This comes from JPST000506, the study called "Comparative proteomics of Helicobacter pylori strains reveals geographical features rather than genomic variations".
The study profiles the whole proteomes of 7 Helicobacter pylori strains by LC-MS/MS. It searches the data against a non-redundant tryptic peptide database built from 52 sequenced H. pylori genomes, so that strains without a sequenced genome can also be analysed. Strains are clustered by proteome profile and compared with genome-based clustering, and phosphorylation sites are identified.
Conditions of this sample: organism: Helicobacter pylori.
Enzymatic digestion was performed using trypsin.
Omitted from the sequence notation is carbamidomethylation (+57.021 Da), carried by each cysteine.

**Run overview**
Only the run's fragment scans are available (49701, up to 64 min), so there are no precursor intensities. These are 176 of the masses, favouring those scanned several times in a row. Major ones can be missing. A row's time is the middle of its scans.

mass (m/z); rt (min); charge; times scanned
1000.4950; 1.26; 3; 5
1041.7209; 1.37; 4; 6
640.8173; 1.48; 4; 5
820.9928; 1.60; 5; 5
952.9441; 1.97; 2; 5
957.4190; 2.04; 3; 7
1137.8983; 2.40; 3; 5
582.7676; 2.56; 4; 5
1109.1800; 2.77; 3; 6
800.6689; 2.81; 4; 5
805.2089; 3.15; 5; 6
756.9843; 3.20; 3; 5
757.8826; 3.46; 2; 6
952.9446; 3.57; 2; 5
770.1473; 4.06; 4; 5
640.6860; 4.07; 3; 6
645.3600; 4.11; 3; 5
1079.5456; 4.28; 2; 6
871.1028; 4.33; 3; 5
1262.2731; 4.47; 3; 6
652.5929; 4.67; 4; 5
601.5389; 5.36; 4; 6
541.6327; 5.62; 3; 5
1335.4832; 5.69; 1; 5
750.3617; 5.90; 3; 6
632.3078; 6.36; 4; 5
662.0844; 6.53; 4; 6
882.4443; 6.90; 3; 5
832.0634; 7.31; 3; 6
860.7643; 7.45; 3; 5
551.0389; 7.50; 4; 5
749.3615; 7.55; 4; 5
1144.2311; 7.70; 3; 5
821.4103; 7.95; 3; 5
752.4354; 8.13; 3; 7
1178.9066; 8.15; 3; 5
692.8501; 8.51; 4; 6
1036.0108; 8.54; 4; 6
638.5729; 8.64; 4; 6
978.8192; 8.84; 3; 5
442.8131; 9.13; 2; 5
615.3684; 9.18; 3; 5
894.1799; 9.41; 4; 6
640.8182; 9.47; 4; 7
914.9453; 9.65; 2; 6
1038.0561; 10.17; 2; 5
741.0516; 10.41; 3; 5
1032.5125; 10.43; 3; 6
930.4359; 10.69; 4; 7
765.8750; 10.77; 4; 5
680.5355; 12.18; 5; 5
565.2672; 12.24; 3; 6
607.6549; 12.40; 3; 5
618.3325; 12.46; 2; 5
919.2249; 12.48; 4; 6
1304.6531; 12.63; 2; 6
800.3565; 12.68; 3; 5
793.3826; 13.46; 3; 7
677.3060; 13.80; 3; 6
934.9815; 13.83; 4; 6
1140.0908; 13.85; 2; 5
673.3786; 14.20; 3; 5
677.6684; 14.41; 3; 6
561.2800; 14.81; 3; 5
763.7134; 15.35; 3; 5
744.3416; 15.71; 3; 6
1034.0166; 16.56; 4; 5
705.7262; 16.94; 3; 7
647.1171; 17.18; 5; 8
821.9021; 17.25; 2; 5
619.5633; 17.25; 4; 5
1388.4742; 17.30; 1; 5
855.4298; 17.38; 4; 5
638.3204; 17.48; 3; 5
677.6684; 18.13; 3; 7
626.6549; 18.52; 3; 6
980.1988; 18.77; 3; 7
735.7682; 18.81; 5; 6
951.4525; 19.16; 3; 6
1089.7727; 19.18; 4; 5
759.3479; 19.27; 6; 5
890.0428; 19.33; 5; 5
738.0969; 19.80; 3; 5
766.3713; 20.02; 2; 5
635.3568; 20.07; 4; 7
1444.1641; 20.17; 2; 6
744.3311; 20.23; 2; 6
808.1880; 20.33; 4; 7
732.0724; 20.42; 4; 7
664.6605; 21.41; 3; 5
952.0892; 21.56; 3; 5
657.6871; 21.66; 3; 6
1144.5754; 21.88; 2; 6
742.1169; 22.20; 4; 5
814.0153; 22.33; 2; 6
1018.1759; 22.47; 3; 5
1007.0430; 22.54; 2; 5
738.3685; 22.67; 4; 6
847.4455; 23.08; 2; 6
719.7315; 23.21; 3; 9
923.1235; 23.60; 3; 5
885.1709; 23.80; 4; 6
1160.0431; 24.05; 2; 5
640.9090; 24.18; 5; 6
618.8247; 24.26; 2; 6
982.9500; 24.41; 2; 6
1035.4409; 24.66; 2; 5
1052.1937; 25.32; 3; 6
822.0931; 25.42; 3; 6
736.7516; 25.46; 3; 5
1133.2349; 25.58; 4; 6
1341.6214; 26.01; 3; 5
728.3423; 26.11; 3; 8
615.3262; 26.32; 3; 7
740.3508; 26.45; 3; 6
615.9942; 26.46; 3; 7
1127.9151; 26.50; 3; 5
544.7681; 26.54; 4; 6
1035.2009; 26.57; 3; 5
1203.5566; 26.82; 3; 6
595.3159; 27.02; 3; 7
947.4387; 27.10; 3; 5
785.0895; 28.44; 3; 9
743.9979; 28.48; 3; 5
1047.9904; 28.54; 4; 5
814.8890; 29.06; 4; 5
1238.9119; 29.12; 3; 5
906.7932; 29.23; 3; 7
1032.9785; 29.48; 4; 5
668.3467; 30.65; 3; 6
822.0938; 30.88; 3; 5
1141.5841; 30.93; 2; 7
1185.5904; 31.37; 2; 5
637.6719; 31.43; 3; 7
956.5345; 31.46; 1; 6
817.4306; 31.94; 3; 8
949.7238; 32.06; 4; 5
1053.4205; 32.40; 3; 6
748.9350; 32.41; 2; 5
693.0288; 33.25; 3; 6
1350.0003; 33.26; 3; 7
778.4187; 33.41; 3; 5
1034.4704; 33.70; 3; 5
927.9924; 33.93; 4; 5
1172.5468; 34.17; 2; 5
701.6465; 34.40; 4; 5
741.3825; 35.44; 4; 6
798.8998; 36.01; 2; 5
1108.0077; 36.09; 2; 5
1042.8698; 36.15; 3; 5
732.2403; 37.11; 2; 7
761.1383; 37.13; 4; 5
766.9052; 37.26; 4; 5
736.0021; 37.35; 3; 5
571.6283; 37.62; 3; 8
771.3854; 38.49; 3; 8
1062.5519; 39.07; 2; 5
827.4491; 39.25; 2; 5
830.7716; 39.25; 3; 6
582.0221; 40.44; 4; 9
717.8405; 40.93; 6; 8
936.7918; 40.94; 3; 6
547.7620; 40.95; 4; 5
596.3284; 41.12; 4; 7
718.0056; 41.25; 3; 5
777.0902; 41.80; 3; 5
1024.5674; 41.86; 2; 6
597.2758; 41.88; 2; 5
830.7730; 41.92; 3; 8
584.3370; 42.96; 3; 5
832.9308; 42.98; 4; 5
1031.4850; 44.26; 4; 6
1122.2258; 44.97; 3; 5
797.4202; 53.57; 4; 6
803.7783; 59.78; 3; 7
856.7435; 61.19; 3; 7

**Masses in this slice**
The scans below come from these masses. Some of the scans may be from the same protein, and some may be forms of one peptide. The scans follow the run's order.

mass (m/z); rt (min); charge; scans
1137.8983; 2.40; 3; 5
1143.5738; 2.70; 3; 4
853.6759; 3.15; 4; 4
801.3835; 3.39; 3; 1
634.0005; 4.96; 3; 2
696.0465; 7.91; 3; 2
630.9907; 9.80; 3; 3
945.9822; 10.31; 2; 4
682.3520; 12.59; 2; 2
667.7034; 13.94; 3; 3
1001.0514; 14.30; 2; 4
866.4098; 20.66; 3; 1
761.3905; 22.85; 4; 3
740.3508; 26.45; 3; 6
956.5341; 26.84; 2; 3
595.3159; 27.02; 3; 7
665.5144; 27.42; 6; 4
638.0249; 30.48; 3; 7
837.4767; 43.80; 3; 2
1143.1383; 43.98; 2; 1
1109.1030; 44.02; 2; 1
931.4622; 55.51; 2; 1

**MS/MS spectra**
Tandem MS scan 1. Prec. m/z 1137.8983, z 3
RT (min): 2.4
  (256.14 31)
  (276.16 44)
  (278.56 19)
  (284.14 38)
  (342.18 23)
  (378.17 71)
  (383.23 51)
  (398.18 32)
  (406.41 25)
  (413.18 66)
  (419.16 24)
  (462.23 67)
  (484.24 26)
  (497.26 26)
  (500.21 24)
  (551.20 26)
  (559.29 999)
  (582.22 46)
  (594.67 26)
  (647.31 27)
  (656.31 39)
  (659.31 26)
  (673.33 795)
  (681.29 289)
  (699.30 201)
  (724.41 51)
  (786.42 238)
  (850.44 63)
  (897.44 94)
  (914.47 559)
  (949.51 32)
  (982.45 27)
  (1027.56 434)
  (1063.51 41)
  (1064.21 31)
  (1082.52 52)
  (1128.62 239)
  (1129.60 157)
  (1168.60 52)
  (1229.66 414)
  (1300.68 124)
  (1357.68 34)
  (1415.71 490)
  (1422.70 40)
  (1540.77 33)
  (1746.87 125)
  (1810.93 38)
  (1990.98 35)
Proposed sequence: VDYYGTPTALNQVGSVMSLDATTLQINPWEK
Chance of being right: 99%
Source protein: a variant or close relative of Ribosome-recycling factor (frr, P56398)
Peak identities: 256.14 = internal PW-28; 276.16 = y(2); 284.14 = internal PW; 342.18 = internal NQV; 378.17 = b(3); 398.18 = internal NPW; 413.18 = internal PWE; 462.23 = y(3); 559.29 = y(4); 656.31 = y(5)-17; 673.33 = y(5); 681.29 = b(6)-18; 699.30 = b(6); 786.42 = y(6); 897.44 = y(7)-17; 914.47 = y(7); 1027.56 = y(8); 1063.51 = b(10)-18; 1128.62 = y(9); 1229.66 = y(10); 1300.68 = y(11); 1415.71 = y(12); 1422.70 = b(13); 1746.87 = y(15)

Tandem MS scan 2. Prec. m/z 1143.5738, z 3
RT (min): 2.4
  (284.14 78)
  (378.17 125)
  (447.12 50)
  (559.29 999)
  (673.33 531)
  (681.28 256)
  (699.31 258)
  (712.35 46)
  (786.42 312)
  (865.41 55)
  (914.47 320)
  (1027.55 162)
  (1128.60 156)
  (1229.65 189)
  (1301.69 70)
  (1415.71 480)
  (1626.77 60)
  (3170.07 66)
Proposed sequence: VDYYGTPTALNQVGSVM(+15.99)SLDATTLQINPWEK at M+1
Chance of being right: 80%
Other candidates: VDYYGTPTALN(+0.98)QVGSVM(+15.99)SLDATTLQINPWEK - 10%
A deamidated peptide is hard to tell from a heavier isotope of the unmodified one.
Source protein: a variant or close relative of Ribosome-recycling factor (frr, P56398)
Peak identities, assuming the first: 284.14 = internal PW; 378.17 = b(3); 559.29 = y(4); 673.33 = y(5); 681.28 = b(6)-18; 699.31 = b(6); 786.42 = y(6); 914.47 = y(7); 1027.55 = y(8); 1128.60 = y(9); 1229.65 = y(10); 1415.71 = y(12)

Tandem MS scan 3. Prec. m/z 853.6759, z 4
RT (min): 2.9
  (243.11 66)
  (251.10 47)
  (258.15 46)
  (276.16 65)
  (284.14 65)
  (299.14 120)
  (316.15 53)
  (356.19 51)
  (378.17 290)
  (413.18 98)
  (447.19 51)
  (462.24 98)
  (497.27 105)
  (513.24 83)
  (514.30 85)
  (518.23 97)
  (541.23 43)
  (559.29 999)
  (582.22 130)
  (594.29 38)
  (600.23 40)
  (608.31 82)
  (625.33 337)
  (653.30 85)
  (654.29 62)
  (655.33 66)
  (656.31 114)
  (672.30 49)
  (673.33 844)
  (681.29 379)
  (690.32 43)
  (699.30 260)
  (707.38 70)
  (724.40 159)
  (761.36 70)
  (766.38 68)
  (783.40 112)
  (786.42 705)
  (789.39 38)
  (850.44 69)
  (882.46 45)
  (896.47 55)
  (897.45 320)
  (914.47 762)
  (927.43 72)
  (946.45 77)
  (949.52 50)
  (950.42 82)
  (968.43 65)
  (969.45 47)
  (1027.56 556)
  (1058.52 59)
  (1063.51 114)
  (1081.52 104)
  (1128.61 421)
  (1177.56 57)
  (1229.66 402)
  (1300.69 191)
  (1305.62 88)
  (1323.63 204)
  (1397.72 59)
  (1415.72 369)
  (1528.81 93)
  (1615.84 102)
Same neutral mass as scan 1, in a different charge state and at about the same time. Recurring here: that scan's y(5), y(6), y(7), y(8), y(9), y(10), y(11) and y(12).
Proposed sequence: VDYYGTPTALNQVGSVMSLDATTLQINPWEK
Chance of being right: 99%
Source protein: a variant or close relative of Ribosome-recycling factor (frr, P56398)
Peak identities: 243.11 = internal NQ; 258.15 = y(2)-18; 276.16 = y(2); 284.14 = internal PW; 316.15 = internal SLD; 356.19 = internal LNQ; 378.17 = b(3); 413.18 = internal PWE; 447.19 = internal MSLD; 462.24 = y(3); 497.27 = internal PTALN; 513.24 = a(4); 541.23 = b(4); 559.29 = y(4); 625.33 = internal PTALNQ; 656.31 = y(5)-17; 673.33 = y(5); 681.29 = b(6)-18; 699.30 = b(6); 786.42 = y(6); 896.47 = y(7)-18; 897.45 = y(7)-17; 914.47 = y(7); 950.42 = b(9)-18; 968.43 = b(9); 1027.56 = y(8); 1063.51 = b(10)-18; 1081.52 = b(10); 1128.61 = y(9); 1177.56 = b(11)-18; 1229.66 = y(10); 1300.69 = y(11); 1305.62 = b(12)-18; 1323.63 = b(12); 1397.72 = y(12)-18; 1415.72 = y(12); 1528.81 = y(13); 1615.84 = y(14)

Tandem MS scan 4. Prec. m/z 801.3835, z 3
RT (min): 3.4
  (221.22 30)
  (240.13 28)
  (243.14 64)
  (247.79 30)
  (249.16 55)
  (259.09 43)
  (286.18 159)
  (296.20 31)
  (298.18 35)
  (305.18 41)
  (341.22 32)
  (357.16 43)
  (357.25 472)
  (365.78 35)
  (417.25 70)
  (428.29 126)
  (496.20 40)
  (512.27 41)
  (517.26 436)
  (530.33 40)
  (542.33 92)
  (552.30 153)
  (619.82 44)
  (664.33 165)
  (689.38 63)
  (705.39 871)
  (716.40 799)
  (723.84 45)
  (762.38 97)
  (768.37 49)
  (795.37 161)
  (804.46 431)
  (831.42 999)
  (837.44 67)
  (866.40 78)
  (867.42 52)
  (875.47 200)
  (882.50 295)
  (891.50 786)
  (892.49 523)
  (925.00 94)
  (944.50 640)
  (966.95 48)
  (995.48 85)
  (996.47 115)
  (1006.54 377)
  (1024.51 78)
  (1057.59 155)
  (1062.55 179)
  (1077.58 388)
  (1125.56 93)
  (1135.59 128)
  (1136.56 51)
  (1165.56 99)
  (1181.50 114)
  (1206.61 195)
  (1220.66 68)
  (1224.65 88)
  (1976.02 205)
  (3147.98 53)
Proposed sequence: no peptide assigned

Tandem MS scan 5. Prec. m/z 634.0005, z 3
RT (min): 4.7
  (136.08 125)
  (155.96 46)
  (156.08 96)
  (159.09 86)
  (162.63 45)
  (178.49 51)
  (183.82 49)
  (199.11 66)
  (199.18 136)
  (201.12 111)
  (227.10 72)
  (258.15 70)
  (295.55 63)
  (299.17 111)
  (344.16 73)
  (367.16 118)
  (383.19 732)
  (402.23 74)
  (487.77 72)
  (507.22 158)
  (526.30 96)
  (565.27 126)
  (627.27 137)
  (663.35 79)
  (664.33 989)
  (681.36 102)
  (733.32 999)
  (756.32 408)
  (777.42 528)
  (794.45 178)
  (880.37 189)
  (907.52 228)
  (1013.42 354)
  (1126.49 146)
Proposed sequence: QGLPGLDLIIFPEYSTH
Chance of being right: 99%
Source protein: Aliphatic amidase (amiE, O25067)
Peak identities: 136.08 = Y immonium; 156.08 = y(1); 199.11 = internal PE-28; 227.10 = internal PE; 299.17 = b(3); 344.16 = y(3); 367.16 = y(6)^2; 383.19 = internal PGLD; 507.22 = y(4); 663.35 = b(7)-18; 664.33 = b(7)-17; 681.36 = b(7); 733.32 = y(6); 777.42 = b(8)-17; 794.45 = b(8); 880.37 = y(7); 907.52 = b(9)

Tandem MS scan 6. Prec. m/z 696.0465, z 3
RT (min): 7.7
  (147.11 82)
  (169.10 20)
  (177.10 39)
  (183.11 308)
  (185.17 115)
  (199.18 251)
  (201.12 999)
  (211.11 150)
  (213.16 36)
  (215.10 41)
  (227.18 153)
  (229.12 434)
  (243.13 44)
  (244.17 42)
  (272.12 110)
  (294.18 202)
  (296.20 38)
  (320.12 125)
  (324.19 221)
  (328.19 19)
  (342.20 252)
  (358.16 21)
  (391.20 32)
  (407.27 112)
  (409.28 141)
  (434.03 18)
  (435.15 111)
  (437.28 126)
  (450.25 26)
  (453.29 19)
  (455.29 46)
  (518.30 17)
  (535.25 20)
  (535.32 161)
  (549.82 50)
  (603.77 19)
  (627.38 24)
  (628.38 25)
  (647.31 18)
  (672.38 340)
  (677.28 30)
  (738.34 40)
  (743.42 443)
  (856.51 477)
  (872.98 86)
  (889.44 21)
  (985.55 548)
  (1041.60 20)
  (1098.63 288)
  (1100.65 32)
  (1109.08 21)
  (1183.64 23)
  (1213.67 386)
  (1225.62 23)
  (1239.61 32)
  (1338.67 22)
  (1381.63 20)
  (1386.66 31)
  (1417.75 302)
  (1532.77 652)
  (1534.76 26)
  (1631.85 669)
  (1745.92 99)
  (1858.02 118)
Proposed sequence: EVLIVDGFDLELAHQLFK
Chance of being right: 99%
Source protein: Polyamine aminopropyltransferase (speE, O25503)
Peak identities: 147.11 = y(1); 185.17 = internal VL-28; 199.18 = internal LI-28; 201.12 = a(2); 211.11 = b(2)-18; 213.16 = internal VL; 215.10 = internal VD; 227.18 = internal LI; 229.12 = b(2); 243.13 = internal LE; 272.12 = internal VDG; 294.18 = y(2); 320.12 = internal DGF; 324.19 = b(3)-18; 328.19 = y(5)-17^2; 342.20 = b(3); 358.16 = internal DLE; 407.27 = y(3); 435.15 = internal DGFD; 437.28 = b(4)-18; 450.25 = internal LAHQ; 455.29 = b(4); 518.30 = y(4)-17; 535.32 = y(4); 549.82 = y(9)^2; 672.38 = y(5); 743.42 = y(6); 856.51 = y(7); 872.98 = y(15)^2; 985.55 = y(8); 1098.63 = y(9); 1213.67 = y(10); 1417.75 = y(12); 1532.77 = y(13); 1631.85 = y(14); 1858.02 = y(16)

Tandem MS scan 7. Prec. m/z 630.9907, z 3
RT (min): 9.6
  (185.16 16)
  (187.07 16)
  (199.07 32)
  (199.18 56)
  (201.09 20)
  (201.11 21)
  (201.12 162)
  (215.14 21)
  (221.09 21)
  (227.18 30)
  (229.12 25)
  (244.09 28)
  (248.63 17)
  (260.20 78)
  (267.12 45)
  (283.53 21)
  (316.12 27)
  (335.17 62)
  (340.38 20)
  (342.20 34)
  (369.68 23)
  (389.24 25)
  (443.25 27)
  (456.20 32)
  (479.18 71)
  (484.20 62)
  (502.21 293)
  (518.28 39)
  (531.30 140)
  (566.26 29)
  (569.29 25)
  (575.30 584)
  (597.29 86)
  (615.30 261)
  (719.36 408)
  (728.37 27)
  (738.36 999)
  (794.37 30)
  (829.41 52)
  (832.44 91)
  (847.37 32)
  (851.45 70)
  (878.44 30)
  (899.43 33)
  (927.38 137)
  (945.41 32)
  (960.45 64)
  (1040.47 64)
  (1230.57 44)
Proposed sequence: ILDAMGDLMVLGMPVMGK
Chance of being right: 90%
Source protein: UDP-3-O-acyl-N-acetylglucosamine deacetylase (lpxC, O25692)
Peak identities: 199.18 = a(2); 227.18 = b(2); 335.17 = y(3); 342.20 = b(3); 531.30 = y(5); 719.36 = y(7); 829.41 = b(8); 832.44 = y(8); 960.45 = b(9)
Looks chimeric with: LGDTDLIAEVEHDYTIYGEELK (4+, m/z 631.56): 260.20 = y(2); 389.24 = y(3); 502.21 = b(5); 575.30 = y(5); 615.30 = b(6); 738.36 = y(6); 851.45 = y(7)

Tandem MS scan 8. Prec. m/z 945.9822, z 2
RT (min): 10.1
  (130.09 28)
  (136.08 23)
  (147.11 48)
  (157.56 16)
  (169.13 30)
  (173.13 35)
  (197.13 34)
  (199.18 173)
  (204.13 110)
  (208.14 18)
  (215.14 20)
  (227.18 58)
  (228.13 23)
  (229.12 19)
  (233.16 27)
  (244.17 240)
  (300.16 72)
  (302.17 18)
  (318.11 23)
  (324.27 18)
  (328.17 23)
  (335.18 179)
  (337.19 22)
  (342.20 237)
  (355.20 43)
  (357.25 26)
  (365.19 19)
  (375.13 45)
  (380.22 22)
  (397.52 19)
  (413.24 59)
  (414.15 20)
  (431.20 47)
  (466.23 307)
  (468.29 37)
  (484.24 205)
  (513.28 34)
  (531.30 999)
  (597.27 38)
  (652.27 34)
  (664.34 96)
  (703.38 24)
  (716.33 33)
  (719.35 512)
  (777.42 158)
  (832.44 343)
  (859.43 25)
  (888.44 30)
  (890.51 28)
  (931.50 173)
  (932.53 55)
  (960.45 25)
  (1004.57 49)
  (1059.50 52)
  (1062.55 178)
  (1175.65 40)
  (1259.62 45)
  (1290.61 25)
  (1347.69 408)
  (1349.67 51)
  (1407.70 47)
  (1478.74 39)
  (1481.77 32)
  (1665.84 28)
Same neutral mass as scan 7, in a different charge state. Recurring here: scan 7's b(2), b(3), b(9), y(3), y(5), y(7) and y(8).
Proposed sequence: ILDAMGDLMVLGMPVMGK
Chance of being right: 99%
Source protein: UDP-3-O-acyl-N-acetylglucosamine deacetylase (lpxC, O25692)
Peak identities: 130.09 = y(1)-17; 147.11 = y(1); 169.13 = internal PV-28; 197.13 = internal PV; 199.18 = a(2); 204.13 = y(2); 227.18 = b(2); 229.12 = internal LD; 300.16 = internal LDA; 318.11 = internal DAM; 328.17 = internal MPV; 335.18 = y(3); 342.20 = b(3); 375.13 = internal DAMG; 413.24 = b(4); 431.20 = internal LDAM; 531.30 = y(5); 716.33 = b(7); 719.35 = y(7); 832.44 = y(8); 931.50 = y(9); 960.45 = b(9); 1062.55 = y(10); 1175.65 = y(11); 1347.69 = y(13); 1478.74 = y(14)

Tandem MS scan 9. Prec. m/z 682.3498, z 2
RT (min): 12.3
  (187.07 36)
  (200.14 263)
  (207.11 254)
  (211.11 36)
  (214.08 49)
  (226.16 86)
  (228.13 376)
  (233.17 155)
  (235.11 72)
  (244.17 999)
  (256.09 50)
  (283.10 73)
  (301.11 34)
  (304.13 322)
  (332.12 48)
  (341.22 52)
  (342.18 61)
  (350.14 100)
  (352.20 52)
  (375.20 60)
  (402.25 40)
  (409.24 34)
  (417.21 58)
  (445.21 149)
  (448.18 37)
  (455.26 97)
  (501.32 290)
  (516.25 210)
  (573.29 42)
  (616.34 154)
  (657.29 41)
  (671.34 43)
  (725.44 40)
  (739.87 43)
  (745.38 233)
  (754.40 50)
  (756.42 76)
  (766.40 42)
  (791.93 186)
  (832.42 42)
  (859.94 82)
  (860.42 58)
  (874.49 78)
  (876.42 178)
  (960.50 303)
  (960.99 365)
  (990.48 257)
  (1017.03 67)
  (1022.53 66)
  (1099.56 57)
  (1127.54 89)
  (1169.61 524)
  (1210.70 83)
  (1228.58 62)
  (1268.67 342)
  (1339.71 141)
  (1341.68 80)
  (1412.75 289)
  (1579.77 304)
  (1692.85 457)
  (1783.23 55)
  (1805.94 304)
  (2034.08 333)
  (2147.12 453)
Proposed sequence: no peptide assigned
Several fragments fit a peptide of similar m/z: GSSSFLNLNILTHLTHNMEDVLNR (4+, m/z 682.10): 402.25 = y(3); 501.32 = y(4); 616.34 = y(5); 745.38 = y(6); 876.42 = y(7); 1579.77 = y(13); 1692.85 = y(14); 1805.94 = y(15)

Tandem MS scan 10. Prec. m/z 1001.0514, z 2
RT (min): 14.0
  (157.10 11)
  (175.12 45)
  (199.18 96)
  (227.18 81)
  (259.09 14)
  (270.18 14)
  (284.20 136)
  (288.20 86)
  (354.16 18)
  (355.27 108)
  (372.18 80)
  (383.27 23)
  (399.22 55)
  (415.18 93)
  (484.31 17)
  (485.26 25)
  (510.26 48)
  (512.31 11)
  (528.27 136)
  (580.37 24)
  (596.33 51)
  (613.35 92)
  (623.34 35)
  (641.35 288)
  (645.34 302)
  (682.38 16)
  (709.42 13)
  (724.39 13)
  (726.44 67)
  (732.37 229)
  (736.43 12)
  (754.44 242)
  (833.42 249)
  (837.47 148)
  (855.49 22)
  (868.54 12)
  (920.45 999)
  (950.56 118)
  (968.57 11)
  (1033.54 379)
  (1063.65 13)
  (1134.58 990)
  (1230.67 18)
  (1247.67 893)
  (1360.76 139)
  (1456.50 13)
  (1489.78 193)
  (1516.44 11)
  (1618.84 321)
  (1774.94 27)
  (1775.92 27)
Proposed sequence: ILGVEEIITLSTSPMELR
Chance of being right: 99%
Source protein: Urease accessory protein UreF (ureF, A0A7K1NZ16)
Peak identities: 157.10 = internal GV; 175.12 = y(1); 199.18 = a(2); 227.18 = b(2); 259.09 = internal EE; 270.18 = internal LGV; 284.20 = b(3); 288.20 = y(2); 354.16 = internal EEI-18; 355.27 = a(4); 372.18 = internal EEI; 383.27 = b(4); 399.22 = internal LGVE; 415.18 = internal GVEE; 484.31 = a(5); 485.26 = internal EEII; 512.31 = b(5); 613.35 = a(6); 623.34 = b(6)-18; 641.35 = b(6); 645.34 = y(5); 726.44 = a(7); 732.37 = y(6); 736.43 = b(7)-18; 754.44 = b(7); 833.42 = y(7); 920.45 = y(8); 950.56 = b(9)-18; 968.57 = b(9); 1033.54 = y(9); 1063.65 = b(10)-18; 1134.58 = y(10); 1247.67 = y(11); 1360.76 = y(12); 1489.78 = y(13); 1618.84 = y(14)

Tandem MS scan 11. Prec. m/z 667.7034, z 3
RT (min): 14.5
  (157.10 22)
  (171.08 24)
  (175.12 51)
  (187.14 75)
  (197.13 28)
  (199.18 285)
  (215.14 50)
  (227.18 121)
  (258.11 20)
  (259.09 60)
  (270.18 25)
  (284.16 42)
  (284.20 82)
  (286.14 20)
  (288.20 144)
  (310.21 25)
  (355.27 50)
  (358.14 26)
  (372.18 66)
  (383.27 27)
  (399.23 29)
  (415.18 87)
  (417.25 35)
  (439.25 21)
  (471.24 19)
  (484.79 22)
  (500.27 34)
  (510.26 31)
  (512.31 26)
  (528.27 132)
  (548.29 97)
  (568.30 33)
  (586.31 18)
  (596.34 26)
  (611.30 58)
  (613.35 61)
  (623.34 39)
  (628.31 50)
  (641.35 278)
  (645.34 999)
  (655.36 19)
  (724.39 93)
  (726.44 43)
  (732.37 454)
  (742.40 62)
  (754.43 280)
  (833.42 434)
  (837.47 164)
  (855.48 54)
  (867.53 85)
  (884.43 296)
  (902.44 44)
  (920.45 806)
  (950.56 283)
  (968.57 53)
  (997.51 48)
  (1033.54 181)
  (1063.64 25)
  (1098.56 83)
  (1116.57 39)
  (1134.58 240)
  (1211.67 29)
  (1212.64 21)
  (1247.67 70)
Same neutral mass as scan 10, at another charge and at about the same time. Recurring here: that scan's y(2), y(5), y(6), y(7), y(8), y(9), y(10) and y(11).
Proposed sequence: ILGVEEIITLSTSPMELR
Chance of being right: 99%
Source protein: Urease accessory protein UreF (ureF, A0A7K1NZ16)
Peak identities: 157.10 = internal GV; 175.12 = y(1); 187.14 = internal IT-28; 197.13 = internal IT-18; 199.18 = a(2); 215.14 = internal IT; 227.18 = b(2); 259.09 = internal EE; 270.18 = internal LGV; 284.20 = b(3); 286.14 = internal GVE; 288.20 = y(2); 355.27 = a(4); 358.14 = internal PME; 372.18 = internal EEI; 383.27 = b(4); 399.23 = internal LGVE; 415.18 = internal GVEE; 417.25 = y(3); 512.31 = b(5); 548.29 = y(4); 613.35 = a(6); 623.34 = b(6)-18; 628.31 = y(5)-17; 641.35 = b(6); 645.34 = y(5); 726.44 = a(7); 732.37 = y(6); 754.43 = b(7); 833.42 = y(7); 867.53 = b(8); 902.44 = y(8)-18; 920.45 = y(8); 950.56 = b(9)-18; 968.57 = b(9); 1033.54 = y(9); 1063.64 = b(10)-18; 1116.57 = y(10)-18; 1134.58 = y(10); 1247.67 = y(11)

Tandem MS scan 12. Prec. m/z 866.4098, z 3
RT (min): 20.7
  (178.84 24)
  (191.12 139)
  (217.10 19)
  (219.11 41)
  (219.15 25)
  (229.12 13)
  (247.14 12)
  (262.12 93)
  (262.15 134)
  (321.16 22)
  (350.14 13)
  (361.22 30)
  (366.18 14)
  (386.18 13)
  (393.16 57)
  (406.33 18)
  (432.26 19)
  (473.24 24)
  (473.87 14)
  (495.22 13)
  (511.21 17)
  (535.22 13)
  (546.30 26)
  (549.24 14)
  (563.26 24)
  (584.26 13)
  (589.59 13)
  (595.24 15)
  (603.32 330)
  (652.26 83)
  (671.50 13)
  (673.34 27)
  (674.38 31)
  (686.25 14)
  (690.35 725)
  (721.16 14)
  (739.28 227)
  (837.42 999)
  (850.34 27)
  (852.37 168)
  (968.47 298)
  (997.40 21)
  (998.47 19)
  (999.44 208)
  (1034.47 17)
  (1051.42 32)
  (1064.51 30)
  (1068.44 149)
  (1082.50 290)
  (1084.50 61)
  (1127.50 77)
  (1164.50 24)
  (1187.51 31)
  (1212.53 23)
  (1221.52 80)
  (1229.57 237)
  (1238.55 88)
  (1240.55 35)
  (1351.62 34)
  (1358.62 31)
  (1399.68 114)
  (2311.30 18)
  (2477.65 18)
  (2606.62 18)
Proposed sequence: AFFDSNSNNALGLFNM(+15.99)FSGNAVSR at M+1
Chance of being right: 90%
Source protein: Protein translocase subunit SecY (secY, O25879)
Peak identities: 191.12 = a(2); 219.11 = b(2); 262.12 = internal FN; 262.15 = y(2); 350.14 = internal FDS; 361.22 = y(3); 366.18 = b(3); 432.26 = y(4); 546.30 = y(5); 603.32 = y(6); 673.34 = y(7)-17; 690.35 = y(7); 837.42 = y(8); 997.40 = b(9); 1051.42 = b(10)-17; 1068.44 = b(10); 1164.50 = b(11)-17; 1221.52 = b(12)-17; 1238.55 = b(12); 1351.62 = b(13)

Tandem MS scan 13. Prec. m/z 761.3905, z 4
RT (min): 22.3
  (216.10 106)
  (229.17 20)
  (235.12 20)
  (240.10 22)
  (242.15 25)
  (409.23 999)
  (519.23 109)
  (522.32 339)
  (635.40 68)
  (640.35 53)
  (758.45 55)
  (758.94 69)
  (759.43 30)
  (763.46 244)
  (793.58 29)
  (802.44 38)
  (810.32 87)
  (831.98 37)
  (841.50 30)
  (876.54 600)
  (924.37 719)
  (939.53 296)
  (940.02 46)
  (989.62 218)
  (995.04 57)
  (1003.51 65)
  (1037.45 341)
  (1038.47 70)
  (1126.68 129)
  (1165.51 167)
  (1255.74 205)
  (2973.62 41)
Proposed sequence: (+42.01)-MEQNHQNLQSQFFIEHILQILPHR
Chance of being right: 99%
Source protein: 3-hydroxyacyl-[acyl-carrier-protein] dehydratase FabZ (fabZ, A0A0J8JTU1)
Peak identities: 216.10 = internal QS; 235.12 = internal PH; 242.15 = internal LQ; 409.23 = y(3); 519.23 = b(8)^2; 522.32 = y(4); 635.40 = y(5); 758.45 = y(12)^2; 763.46 = y(6); 810.32 = b(6); 831.98 = y(13)^2; 876.54 = y(7); 924.37 = b(7); 939.53 = y(15)^2; 989.62 = y(8); 995.04 = y(16)-17^2; 1037.45 = b(8); 1126.68 = y(9); 1165.51 = b(9); 1255.74 = y(10)

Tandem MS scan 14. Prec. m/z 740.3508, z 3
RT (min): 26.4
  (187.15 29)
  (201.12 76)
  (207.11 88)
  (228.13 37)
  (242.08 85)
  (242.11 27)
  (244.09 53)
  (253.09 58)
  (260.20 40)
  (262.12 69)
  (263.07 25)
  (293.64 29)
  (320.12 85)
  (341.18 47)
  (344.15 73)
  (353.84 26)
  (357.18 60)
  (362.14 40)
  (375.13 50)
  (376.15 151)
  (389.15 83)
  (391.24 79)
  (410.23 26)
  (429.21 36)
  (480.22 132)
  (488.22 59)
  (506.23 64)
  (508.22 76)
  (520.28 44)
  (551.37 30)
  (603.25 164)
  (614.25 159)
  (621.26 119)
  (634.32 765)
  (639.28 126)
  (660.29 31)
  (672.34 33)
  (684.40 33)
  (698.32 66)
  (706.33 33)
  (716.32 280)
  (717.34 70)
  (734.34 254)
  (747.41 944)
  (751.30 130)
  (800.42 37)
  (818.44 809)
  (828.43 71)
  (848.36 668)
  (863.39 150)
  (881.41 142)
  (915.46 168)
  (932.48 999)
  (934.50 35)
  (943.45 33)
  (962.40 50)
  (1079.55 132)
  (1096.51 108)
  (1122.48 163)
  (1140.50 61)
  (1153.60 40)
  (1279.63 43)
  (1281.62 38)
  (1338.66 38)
Proposed sequence: TGTVM(+15.99)DIFGDSFNAINEMIK
Chance of being right: 99%
Source protein: a variant or close relative of SabA N-terminal extracellular adhesion domain-containing protein (B0X56_07915, A0ABD6QV62)
Peak identities: 201.12 = internal TV; 228.13 = internal IN; 242.11 = b(3)-18; 244.09 = internal NE; 260.20 = y(2); 262.12 = internal FN; 263.07 = internal M(+15.99)D; 320.12 = internal FGD; 341.18 = b(4)-18; 357.18 = internal INE; 362.14 = internal VM(+15.99)D; 375.13 = internal NEM; 376.15 = internal M(+15.99)DI; 391.24 = y(3); 488.22 = b(5)-18; 506.23 = b(5); 520.28 = y(4); 603.25 = b(6)-18; 621.26 = b(6); 634.32 = y(5); 716.32 = b(7)-18; 734.34 = b(7); 747.41 = y(6); 818.44 = y(7); 863.39 = b(8)-18; 881.41 = b(8); 915.46 = y(8)-17; 932.48 = y(8); 1079.55 = y(9); 1122.48 = b(11)-18; 1140.50 = b(11); 1281.62 = y(11)

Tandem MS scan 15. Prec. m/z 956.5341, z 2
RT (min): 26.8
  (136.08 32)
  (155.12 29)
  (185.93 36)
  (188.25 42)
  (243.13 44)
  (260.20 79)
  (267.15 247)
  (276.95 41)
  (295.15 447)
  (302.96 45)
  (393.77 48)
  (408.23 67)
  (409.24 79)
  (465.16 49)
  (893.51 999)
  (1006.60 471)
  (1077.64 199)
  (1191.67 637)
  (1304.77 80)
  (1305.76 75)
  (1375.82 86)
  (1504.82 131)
Proposed sequence: FFLEALNALGTTQFVLK
Chance of being right: 99%
Source protein: Beta sliding clamp (dnaN, Q9ZLX4)
Peak identities: 260.20 = y(2); 267.15 = a(2); 295.15 = b(2); 408.23 = b(3); 893.51 = y(8); 1006.60 = y(9); 1077.64 = y(10); 1191.67 = y(11); 1304.77 = y(12); 1375.82 = y(13); 1504.82 = y(14)

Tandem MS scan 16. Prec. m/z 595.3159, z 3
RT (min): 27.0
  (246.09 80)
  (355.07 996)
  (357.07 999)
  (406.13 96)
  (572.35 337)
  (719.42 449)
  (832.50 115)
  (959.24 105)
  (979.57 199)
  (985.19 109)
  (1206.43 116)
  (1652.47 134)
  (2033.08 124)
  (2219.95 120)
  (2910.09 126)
Proposed sequence: MNVANFQFLFNLGLR
Chance of being right: 70%
Other candidates: VNMANFQFLFNLGLR - 15%
More than one sequence is compatible with the scan.
Source protein: SabA N-terminal extracellular adhesion domain-containing protein (B0X56_07915, A0ABD6QV62), if the peptide is right
Peak identities, assuming the first: 246.09 = b(2); 572.35 = y(5); 719.42 = y(6); 832.50 = y(7); 979.57 = y(8)

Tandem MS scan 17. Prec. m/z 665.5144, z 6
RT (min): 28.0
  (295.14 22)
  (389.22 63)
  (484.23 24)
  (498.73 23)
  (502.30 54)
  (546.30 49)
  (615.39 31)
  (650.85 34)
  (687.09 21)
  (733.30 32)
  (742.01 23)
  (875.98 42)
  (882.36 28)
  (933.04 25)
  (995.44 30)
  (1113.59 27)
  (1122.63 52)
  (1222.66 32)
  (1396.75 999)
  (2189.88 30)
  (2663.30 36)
Proposed sequence: MEQNHQNLQSQFFIEHILQILPHRYPMLLVDR
Chance of being right: 60%
Source protein: 3-hydroxyacyl-[acyl-carrier-protein] dehydratase FabZ (fabZ, A0A0J8JTU1), if the peptide is right
Peak identities: 295.14 = internal FF; 389.22 = y(3); 502.30 = y(4); 615.39 = y(5); 875.98 = y(14)^2; 882.36 = b(7); 995.44 = b(8); 1396.75 = y(11)

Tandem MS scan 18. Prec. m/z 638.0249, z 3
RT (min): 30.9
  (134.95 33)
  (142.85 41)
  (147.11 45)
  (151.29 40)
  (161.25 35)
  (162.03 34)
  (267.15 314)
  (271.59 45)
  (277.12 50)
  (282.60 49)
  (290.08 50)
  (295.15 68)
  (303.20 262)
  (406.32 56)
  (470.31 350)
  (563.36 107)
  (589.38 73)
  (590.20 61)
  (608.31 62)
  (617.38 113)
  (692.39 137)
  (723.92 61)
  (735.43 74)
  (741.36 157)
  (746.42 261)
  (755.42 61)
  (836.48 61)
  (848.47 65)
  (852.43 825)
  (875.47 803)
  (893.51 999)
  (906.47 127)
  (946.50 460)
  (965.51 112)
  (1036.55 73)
Proposed sequence: FFLEALNALGTTQFVLK
Chance of being right: 90%
Source protein: Beta sliding clamp (dnaN, Q9ZLX4)
Peak identities: 147.11 = y(1); 267.15 = a(2); 295.15 = b(2); 608.31 = b(5); 735.43 = y(6); 836.48 = y(7); 893.51 = y(8); 906.47 = b(8)
Looks chimeric with: RSLLFEEALCEFLGVK (3+, m/z 637.67): 303.20 = y(3); 470.31 = b(4); 563.36 = y(5); 617.38 = b(5); 746.42 = b(6); 852.43 = y(7); 875.47 = b(7); 946.50 = b(8); 965.51 = y(8); 1036.55 = y(9)

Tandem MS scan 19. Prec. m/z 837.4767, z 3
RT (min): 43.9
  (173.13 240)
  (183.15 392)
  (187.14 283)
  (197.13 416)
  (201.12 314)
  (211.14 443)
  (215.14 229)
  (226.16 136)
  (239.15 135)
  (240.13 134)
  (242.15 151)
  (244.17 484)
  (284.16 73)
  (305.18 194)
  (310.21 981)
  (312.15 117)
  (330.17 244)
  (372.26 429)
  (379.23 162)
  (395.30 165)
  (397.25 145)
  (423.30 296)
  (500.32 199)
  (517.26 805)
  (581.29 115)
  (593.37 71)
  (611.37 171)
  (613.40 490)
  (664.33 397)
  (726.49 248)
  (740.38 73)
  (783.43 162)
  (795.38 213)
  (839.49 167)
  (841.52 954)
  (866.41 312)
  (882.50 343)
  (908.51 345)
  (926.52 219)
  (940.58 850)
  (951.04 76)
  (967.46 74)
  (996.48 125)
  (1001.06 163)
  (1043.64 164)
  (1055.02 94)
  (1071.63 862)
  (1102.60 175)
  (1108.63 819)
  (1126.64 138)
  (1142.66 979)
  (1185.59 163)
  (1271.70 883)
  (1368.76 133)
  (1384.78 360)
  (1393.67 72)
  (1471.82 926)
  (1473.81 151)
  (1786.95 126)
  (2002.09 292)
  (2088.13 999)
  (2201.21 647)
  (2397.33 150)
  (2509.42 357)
Proposed sequence: LPVLSTLDSISLEAMVDILQKPK
Chance of being right: 99%
Source protein: ATP-dependent Clp protease ATP-binding subunit ClpX (clpX, O25926)
Peak identities: 173.13 = internal LS-28; 183.15 = a(2); 187.14 = internal TL-28; 197.13 = internal PV; 201.12 = internal LS; 211.14 = b(2); 215.14 = internal TL; 226.16 = y(2)-18; 242.15 = y(4)-17^2; 244.17 = y(2); 310.21 = b(3); 312.15 = internal TLD-18; 330.17 = internal TLD; 372.26 = y(3); 395.30 = a(4); 397.25 = internal PVLS; 423.30 = b(4); 500.32 = y(4); 593.37 = b(6)-18; 613.40 = y(5); 726.49 = y(6); 839.49 = b(8); 841.52 = y(7); 908.51 = b(9)-18; 926.52 = b(9); 940.58 = y(8); 1001.06 = y(18)^2; 1071.63 = y(9); 1108.63 = b(11)-18; 1126.64 = b(11); 1142.66 = y(10); 1271.70 = y(11); 1368.76 = b(13); 1384.78 = y(12); 1471.82 = y(13); 1786.95 = y(16); 2088.13 = y(19); 2201.21 = y(20); 2397.33 = y(22)

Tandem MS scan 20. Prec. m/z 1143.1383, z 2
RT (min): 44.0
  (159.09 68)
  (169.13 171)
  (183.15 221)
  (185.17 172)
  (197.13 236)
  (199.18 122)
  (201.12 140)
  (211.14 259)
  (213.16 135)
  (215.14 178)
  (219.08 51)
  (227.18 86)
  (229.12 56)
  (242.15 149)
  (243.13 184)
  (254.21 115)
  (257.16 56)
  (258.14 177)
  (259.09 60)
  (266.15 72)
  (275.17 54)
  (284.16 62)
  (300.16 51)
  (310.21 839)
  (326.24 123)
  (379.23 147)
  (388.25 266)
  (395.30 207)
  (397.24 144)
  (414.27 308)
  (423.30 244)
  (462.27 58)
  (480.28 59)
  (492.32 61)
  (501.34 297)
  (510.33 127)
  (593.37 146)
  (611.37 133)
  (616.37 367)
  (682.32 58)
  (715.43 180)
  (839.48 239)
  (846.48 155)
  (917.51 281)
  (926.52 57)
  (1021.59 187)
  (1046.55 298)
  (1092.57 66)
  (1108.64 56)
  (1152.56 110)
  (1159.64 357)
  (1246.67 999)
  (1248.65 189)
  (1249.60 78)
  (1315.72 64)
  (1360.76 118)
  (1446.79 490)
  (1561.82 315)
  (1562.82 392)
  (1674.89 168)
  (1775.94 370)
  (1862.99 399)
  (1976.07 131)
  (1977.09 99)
Relative to scan 19, the neutral mass is about 225.15 Da lighter. Shared peaks include that scan's b(2), b(3), b(4), b(8) and b(9). Moved by the same mass: scan 19's y(4) to 275.17 (y(2) here), y(5) to 388.25 (y(3) here), y(6) to 501.34 (y(4) here), y(7) to 616.37 (y(5) here), y(8) to 715.43 (y(6) here).
Proposed sequence: LPVLSTLDSISLEAMVDILQK
Chance of being right: 99%
Source protein: ATP-dependent Clp protease ATP-binding subunit ClpX (clpX, O25926)
Peak identities: 169.13 = internal PV-28; 183.15 = a(2); 185.17 = internal VL-28; 197.13 = internal PV; 199.18 = internal IL-28; 201.12 = internal LS; 211.14 = b(2); 213.16 = internal VL; 215.14 = internal TL; 227.18 = internal IL; 229.12 = internal LD; 242.15 = internal LQ; 243.13 = internal LE; 257.16 = y(2)-18; 258.14 = y(2)-17; 275.17 = y(2); 310.21 = b(3); 388.25 = y(3); 395.30 = a(4); 397.24 = internal PVLS; 423.30 = b(4); 492.32 = b(5)-18; 501.34 = y(4); 510.33 = b(5); 593.37 = b(6)-18; 611.37 = b(6); 616.37 = y(5); 715.43 = y(6); 839.48 = b(8); 846.48 = y(7); 917.51 = y(8); 926.52 = b(9); 1021.59 = b(10)-18; 1046.55 = y(9); 1108.64 = b(11)-18; 1159.64 = y(10); 1246.67 = y(11); 1446.79 = y(13); 1561.82 = y(14); 1562.82 = y(14) M+1; 1674.89 = y(15); 1775.94 = y(16); 1862.99 = y(17); 1976.07 = y(18)

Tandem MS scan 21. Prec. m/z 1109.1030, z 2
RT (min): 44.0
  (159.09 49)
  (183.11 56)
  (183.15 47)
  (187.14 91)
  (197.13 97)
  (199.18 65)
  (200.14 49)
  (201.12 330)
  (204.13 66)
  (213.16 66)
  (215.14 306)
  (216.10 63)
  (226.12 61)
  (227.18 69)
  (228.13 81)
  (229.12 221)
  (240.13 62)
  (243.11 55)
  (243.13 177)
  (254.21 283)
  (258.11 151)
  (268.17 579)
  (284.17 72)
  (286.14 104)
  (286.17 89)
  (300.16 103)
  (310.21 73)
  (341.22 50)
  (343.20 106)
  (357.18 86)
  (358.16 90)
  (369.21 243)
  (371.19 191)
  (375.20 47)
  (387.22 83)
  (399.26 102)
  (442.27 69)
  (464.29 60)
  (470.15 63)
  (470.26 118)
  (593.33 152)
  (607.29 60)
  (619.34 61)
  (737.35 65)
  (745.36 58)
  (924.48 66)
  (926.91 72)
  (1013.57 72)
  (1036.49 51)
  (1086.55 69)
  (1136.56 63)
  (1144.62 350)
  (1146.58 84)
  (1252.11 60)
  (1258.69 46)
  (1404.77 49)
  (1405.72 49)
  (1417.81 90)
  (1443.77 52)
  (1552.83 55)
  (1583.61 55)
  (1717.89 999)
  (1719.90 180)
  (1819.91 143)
Proposed sequence: ATIITPSEFLGNLMQLLNNK
Chance of being right: 90%
Source protein: Elongation factor 4 (lepA, O25122)
Peak identities: 268.17 = b(3)-18; 286.14 = internal TPS; 286.17 = b(3); 341.22 = internal LLN; 375.20 = y(3); 399.26 = b(4); 1144.62 = y(10); 1404.77 = y(12); 1717.89 = y(15)

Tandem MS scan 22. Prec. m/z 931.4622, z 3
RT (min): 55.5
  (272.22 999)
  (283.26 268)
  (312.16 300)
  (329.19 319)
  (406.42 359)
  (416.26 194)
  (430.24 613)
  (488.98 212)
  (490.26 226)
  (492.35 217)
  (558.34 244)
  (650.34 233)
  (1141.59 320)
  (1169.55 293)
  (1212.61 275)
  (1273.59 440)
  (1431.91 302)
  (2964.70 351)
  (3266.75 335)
Proposed sequence: ESFQAVLKDANDLSADFELEDHAVK at M+1
Chance of being right: 25%
Source protein: Ribosome maturation factor RimP (rimP, A0A1Q9JBI3), if the peptide is right
Peak identities: 1169.55 = b(21)^2; 1273.59 = y(11)

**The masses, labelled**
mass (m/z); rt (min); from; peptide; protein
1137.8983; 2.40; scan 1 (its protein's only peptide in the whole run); VDYYGTPTALNQVGSVMSLDATTLQINPWEK; a variant or close relative of frr (rests on one peptide)
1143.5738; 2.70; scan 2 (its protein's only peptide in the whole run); VDYYGTPTALNQVGSVM(+15.99)SLDATTLQINPWEK at M+1 (uncertain); a variant or close relative of frr (rests on one peptide)
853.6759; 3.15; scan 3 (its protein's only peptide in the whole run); VDYYGTPTALNQVGSVMSLDATTLQINPWEK; a variant or close relative of frr (rests on one peptide)
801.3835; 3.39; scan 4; no label; -
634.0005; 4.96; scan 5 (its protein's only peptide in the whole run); QGLPGLDLIIFPEYSTH; amiE (rests on one peptide)
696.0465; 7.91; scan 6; EVLIVDGFDLELAHQLFK; speE
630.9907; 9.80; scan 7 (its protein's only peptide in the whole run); ILDAMGDLMVLGMPVMGK; lpxC (rests on one peptide)
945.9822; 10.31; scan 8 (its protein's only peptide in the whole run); ILDAMGDLMVLGMPVMGK; lpxC (rests on one peptide)
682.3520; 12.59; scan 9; no label; -
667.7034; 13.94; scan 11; ILGVEEIITLSTSPMELR; ureF
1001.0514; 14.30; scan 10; ILGVEEIITLSTSPMELR; ureF
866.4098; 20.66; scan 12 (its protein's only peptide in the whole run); AFFDSNSNNALGLFNM(+15.99)FSGNAVSR at M+1; secY (rests on one peptide)
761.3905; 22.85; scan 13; (+42.01)-MEQNHQNLQSQFFIEHILQILPHR; fabZ
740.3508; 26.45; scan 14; TGTVM(+15.99)DIFGDSFNAINEMIK; a variant or close relative of SabA N-terminal extracellular adhesion domain-containing protein (A0ABD6QV62)
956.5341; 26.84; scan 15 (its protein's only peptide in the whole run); FFLEALNALGTTQFVLK; dnaN (rests on one peptide)
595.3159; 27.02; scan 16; MNVANFQFLFNLGLR (uncertain); SabA N-terminal extracellular adhesion domain-containing protein (A0ABD6QV62), if the peptide is right
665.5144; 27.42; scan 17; MEQNHQNLQSQFFIEHILQILPHRYPMLLVDR (uncertain); fabZ, if the peptide is right
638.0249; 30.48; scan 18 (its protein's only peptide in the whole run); FFLEALNALGTTQFVLK; dnaN (rests on one peptide)
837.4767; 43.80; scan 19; LPVLSTLDSISLEAMVDILQKPK; clpX
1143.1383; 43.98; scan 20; LPVLSTLDSISLEAMVDILQK; clpX
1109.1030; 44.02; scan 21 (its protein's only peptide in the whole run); ATIITPSEFLGNLMQLLNNK; lepA (rests on one peptide)
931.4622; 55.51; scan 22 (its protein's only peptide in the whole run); ESFQAVLKDANDLSADFELEDHAVK at M+1 (only a guess); rimP, if the peptide is right (rests on one peptide)

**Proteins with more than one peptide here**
- Scans 19 and 20: 2 peptides of ATP-dependent Clp protease ATP-binding subunit ClpX (clpX, O25926). These scans cover residues 334-356 of its 446 residues.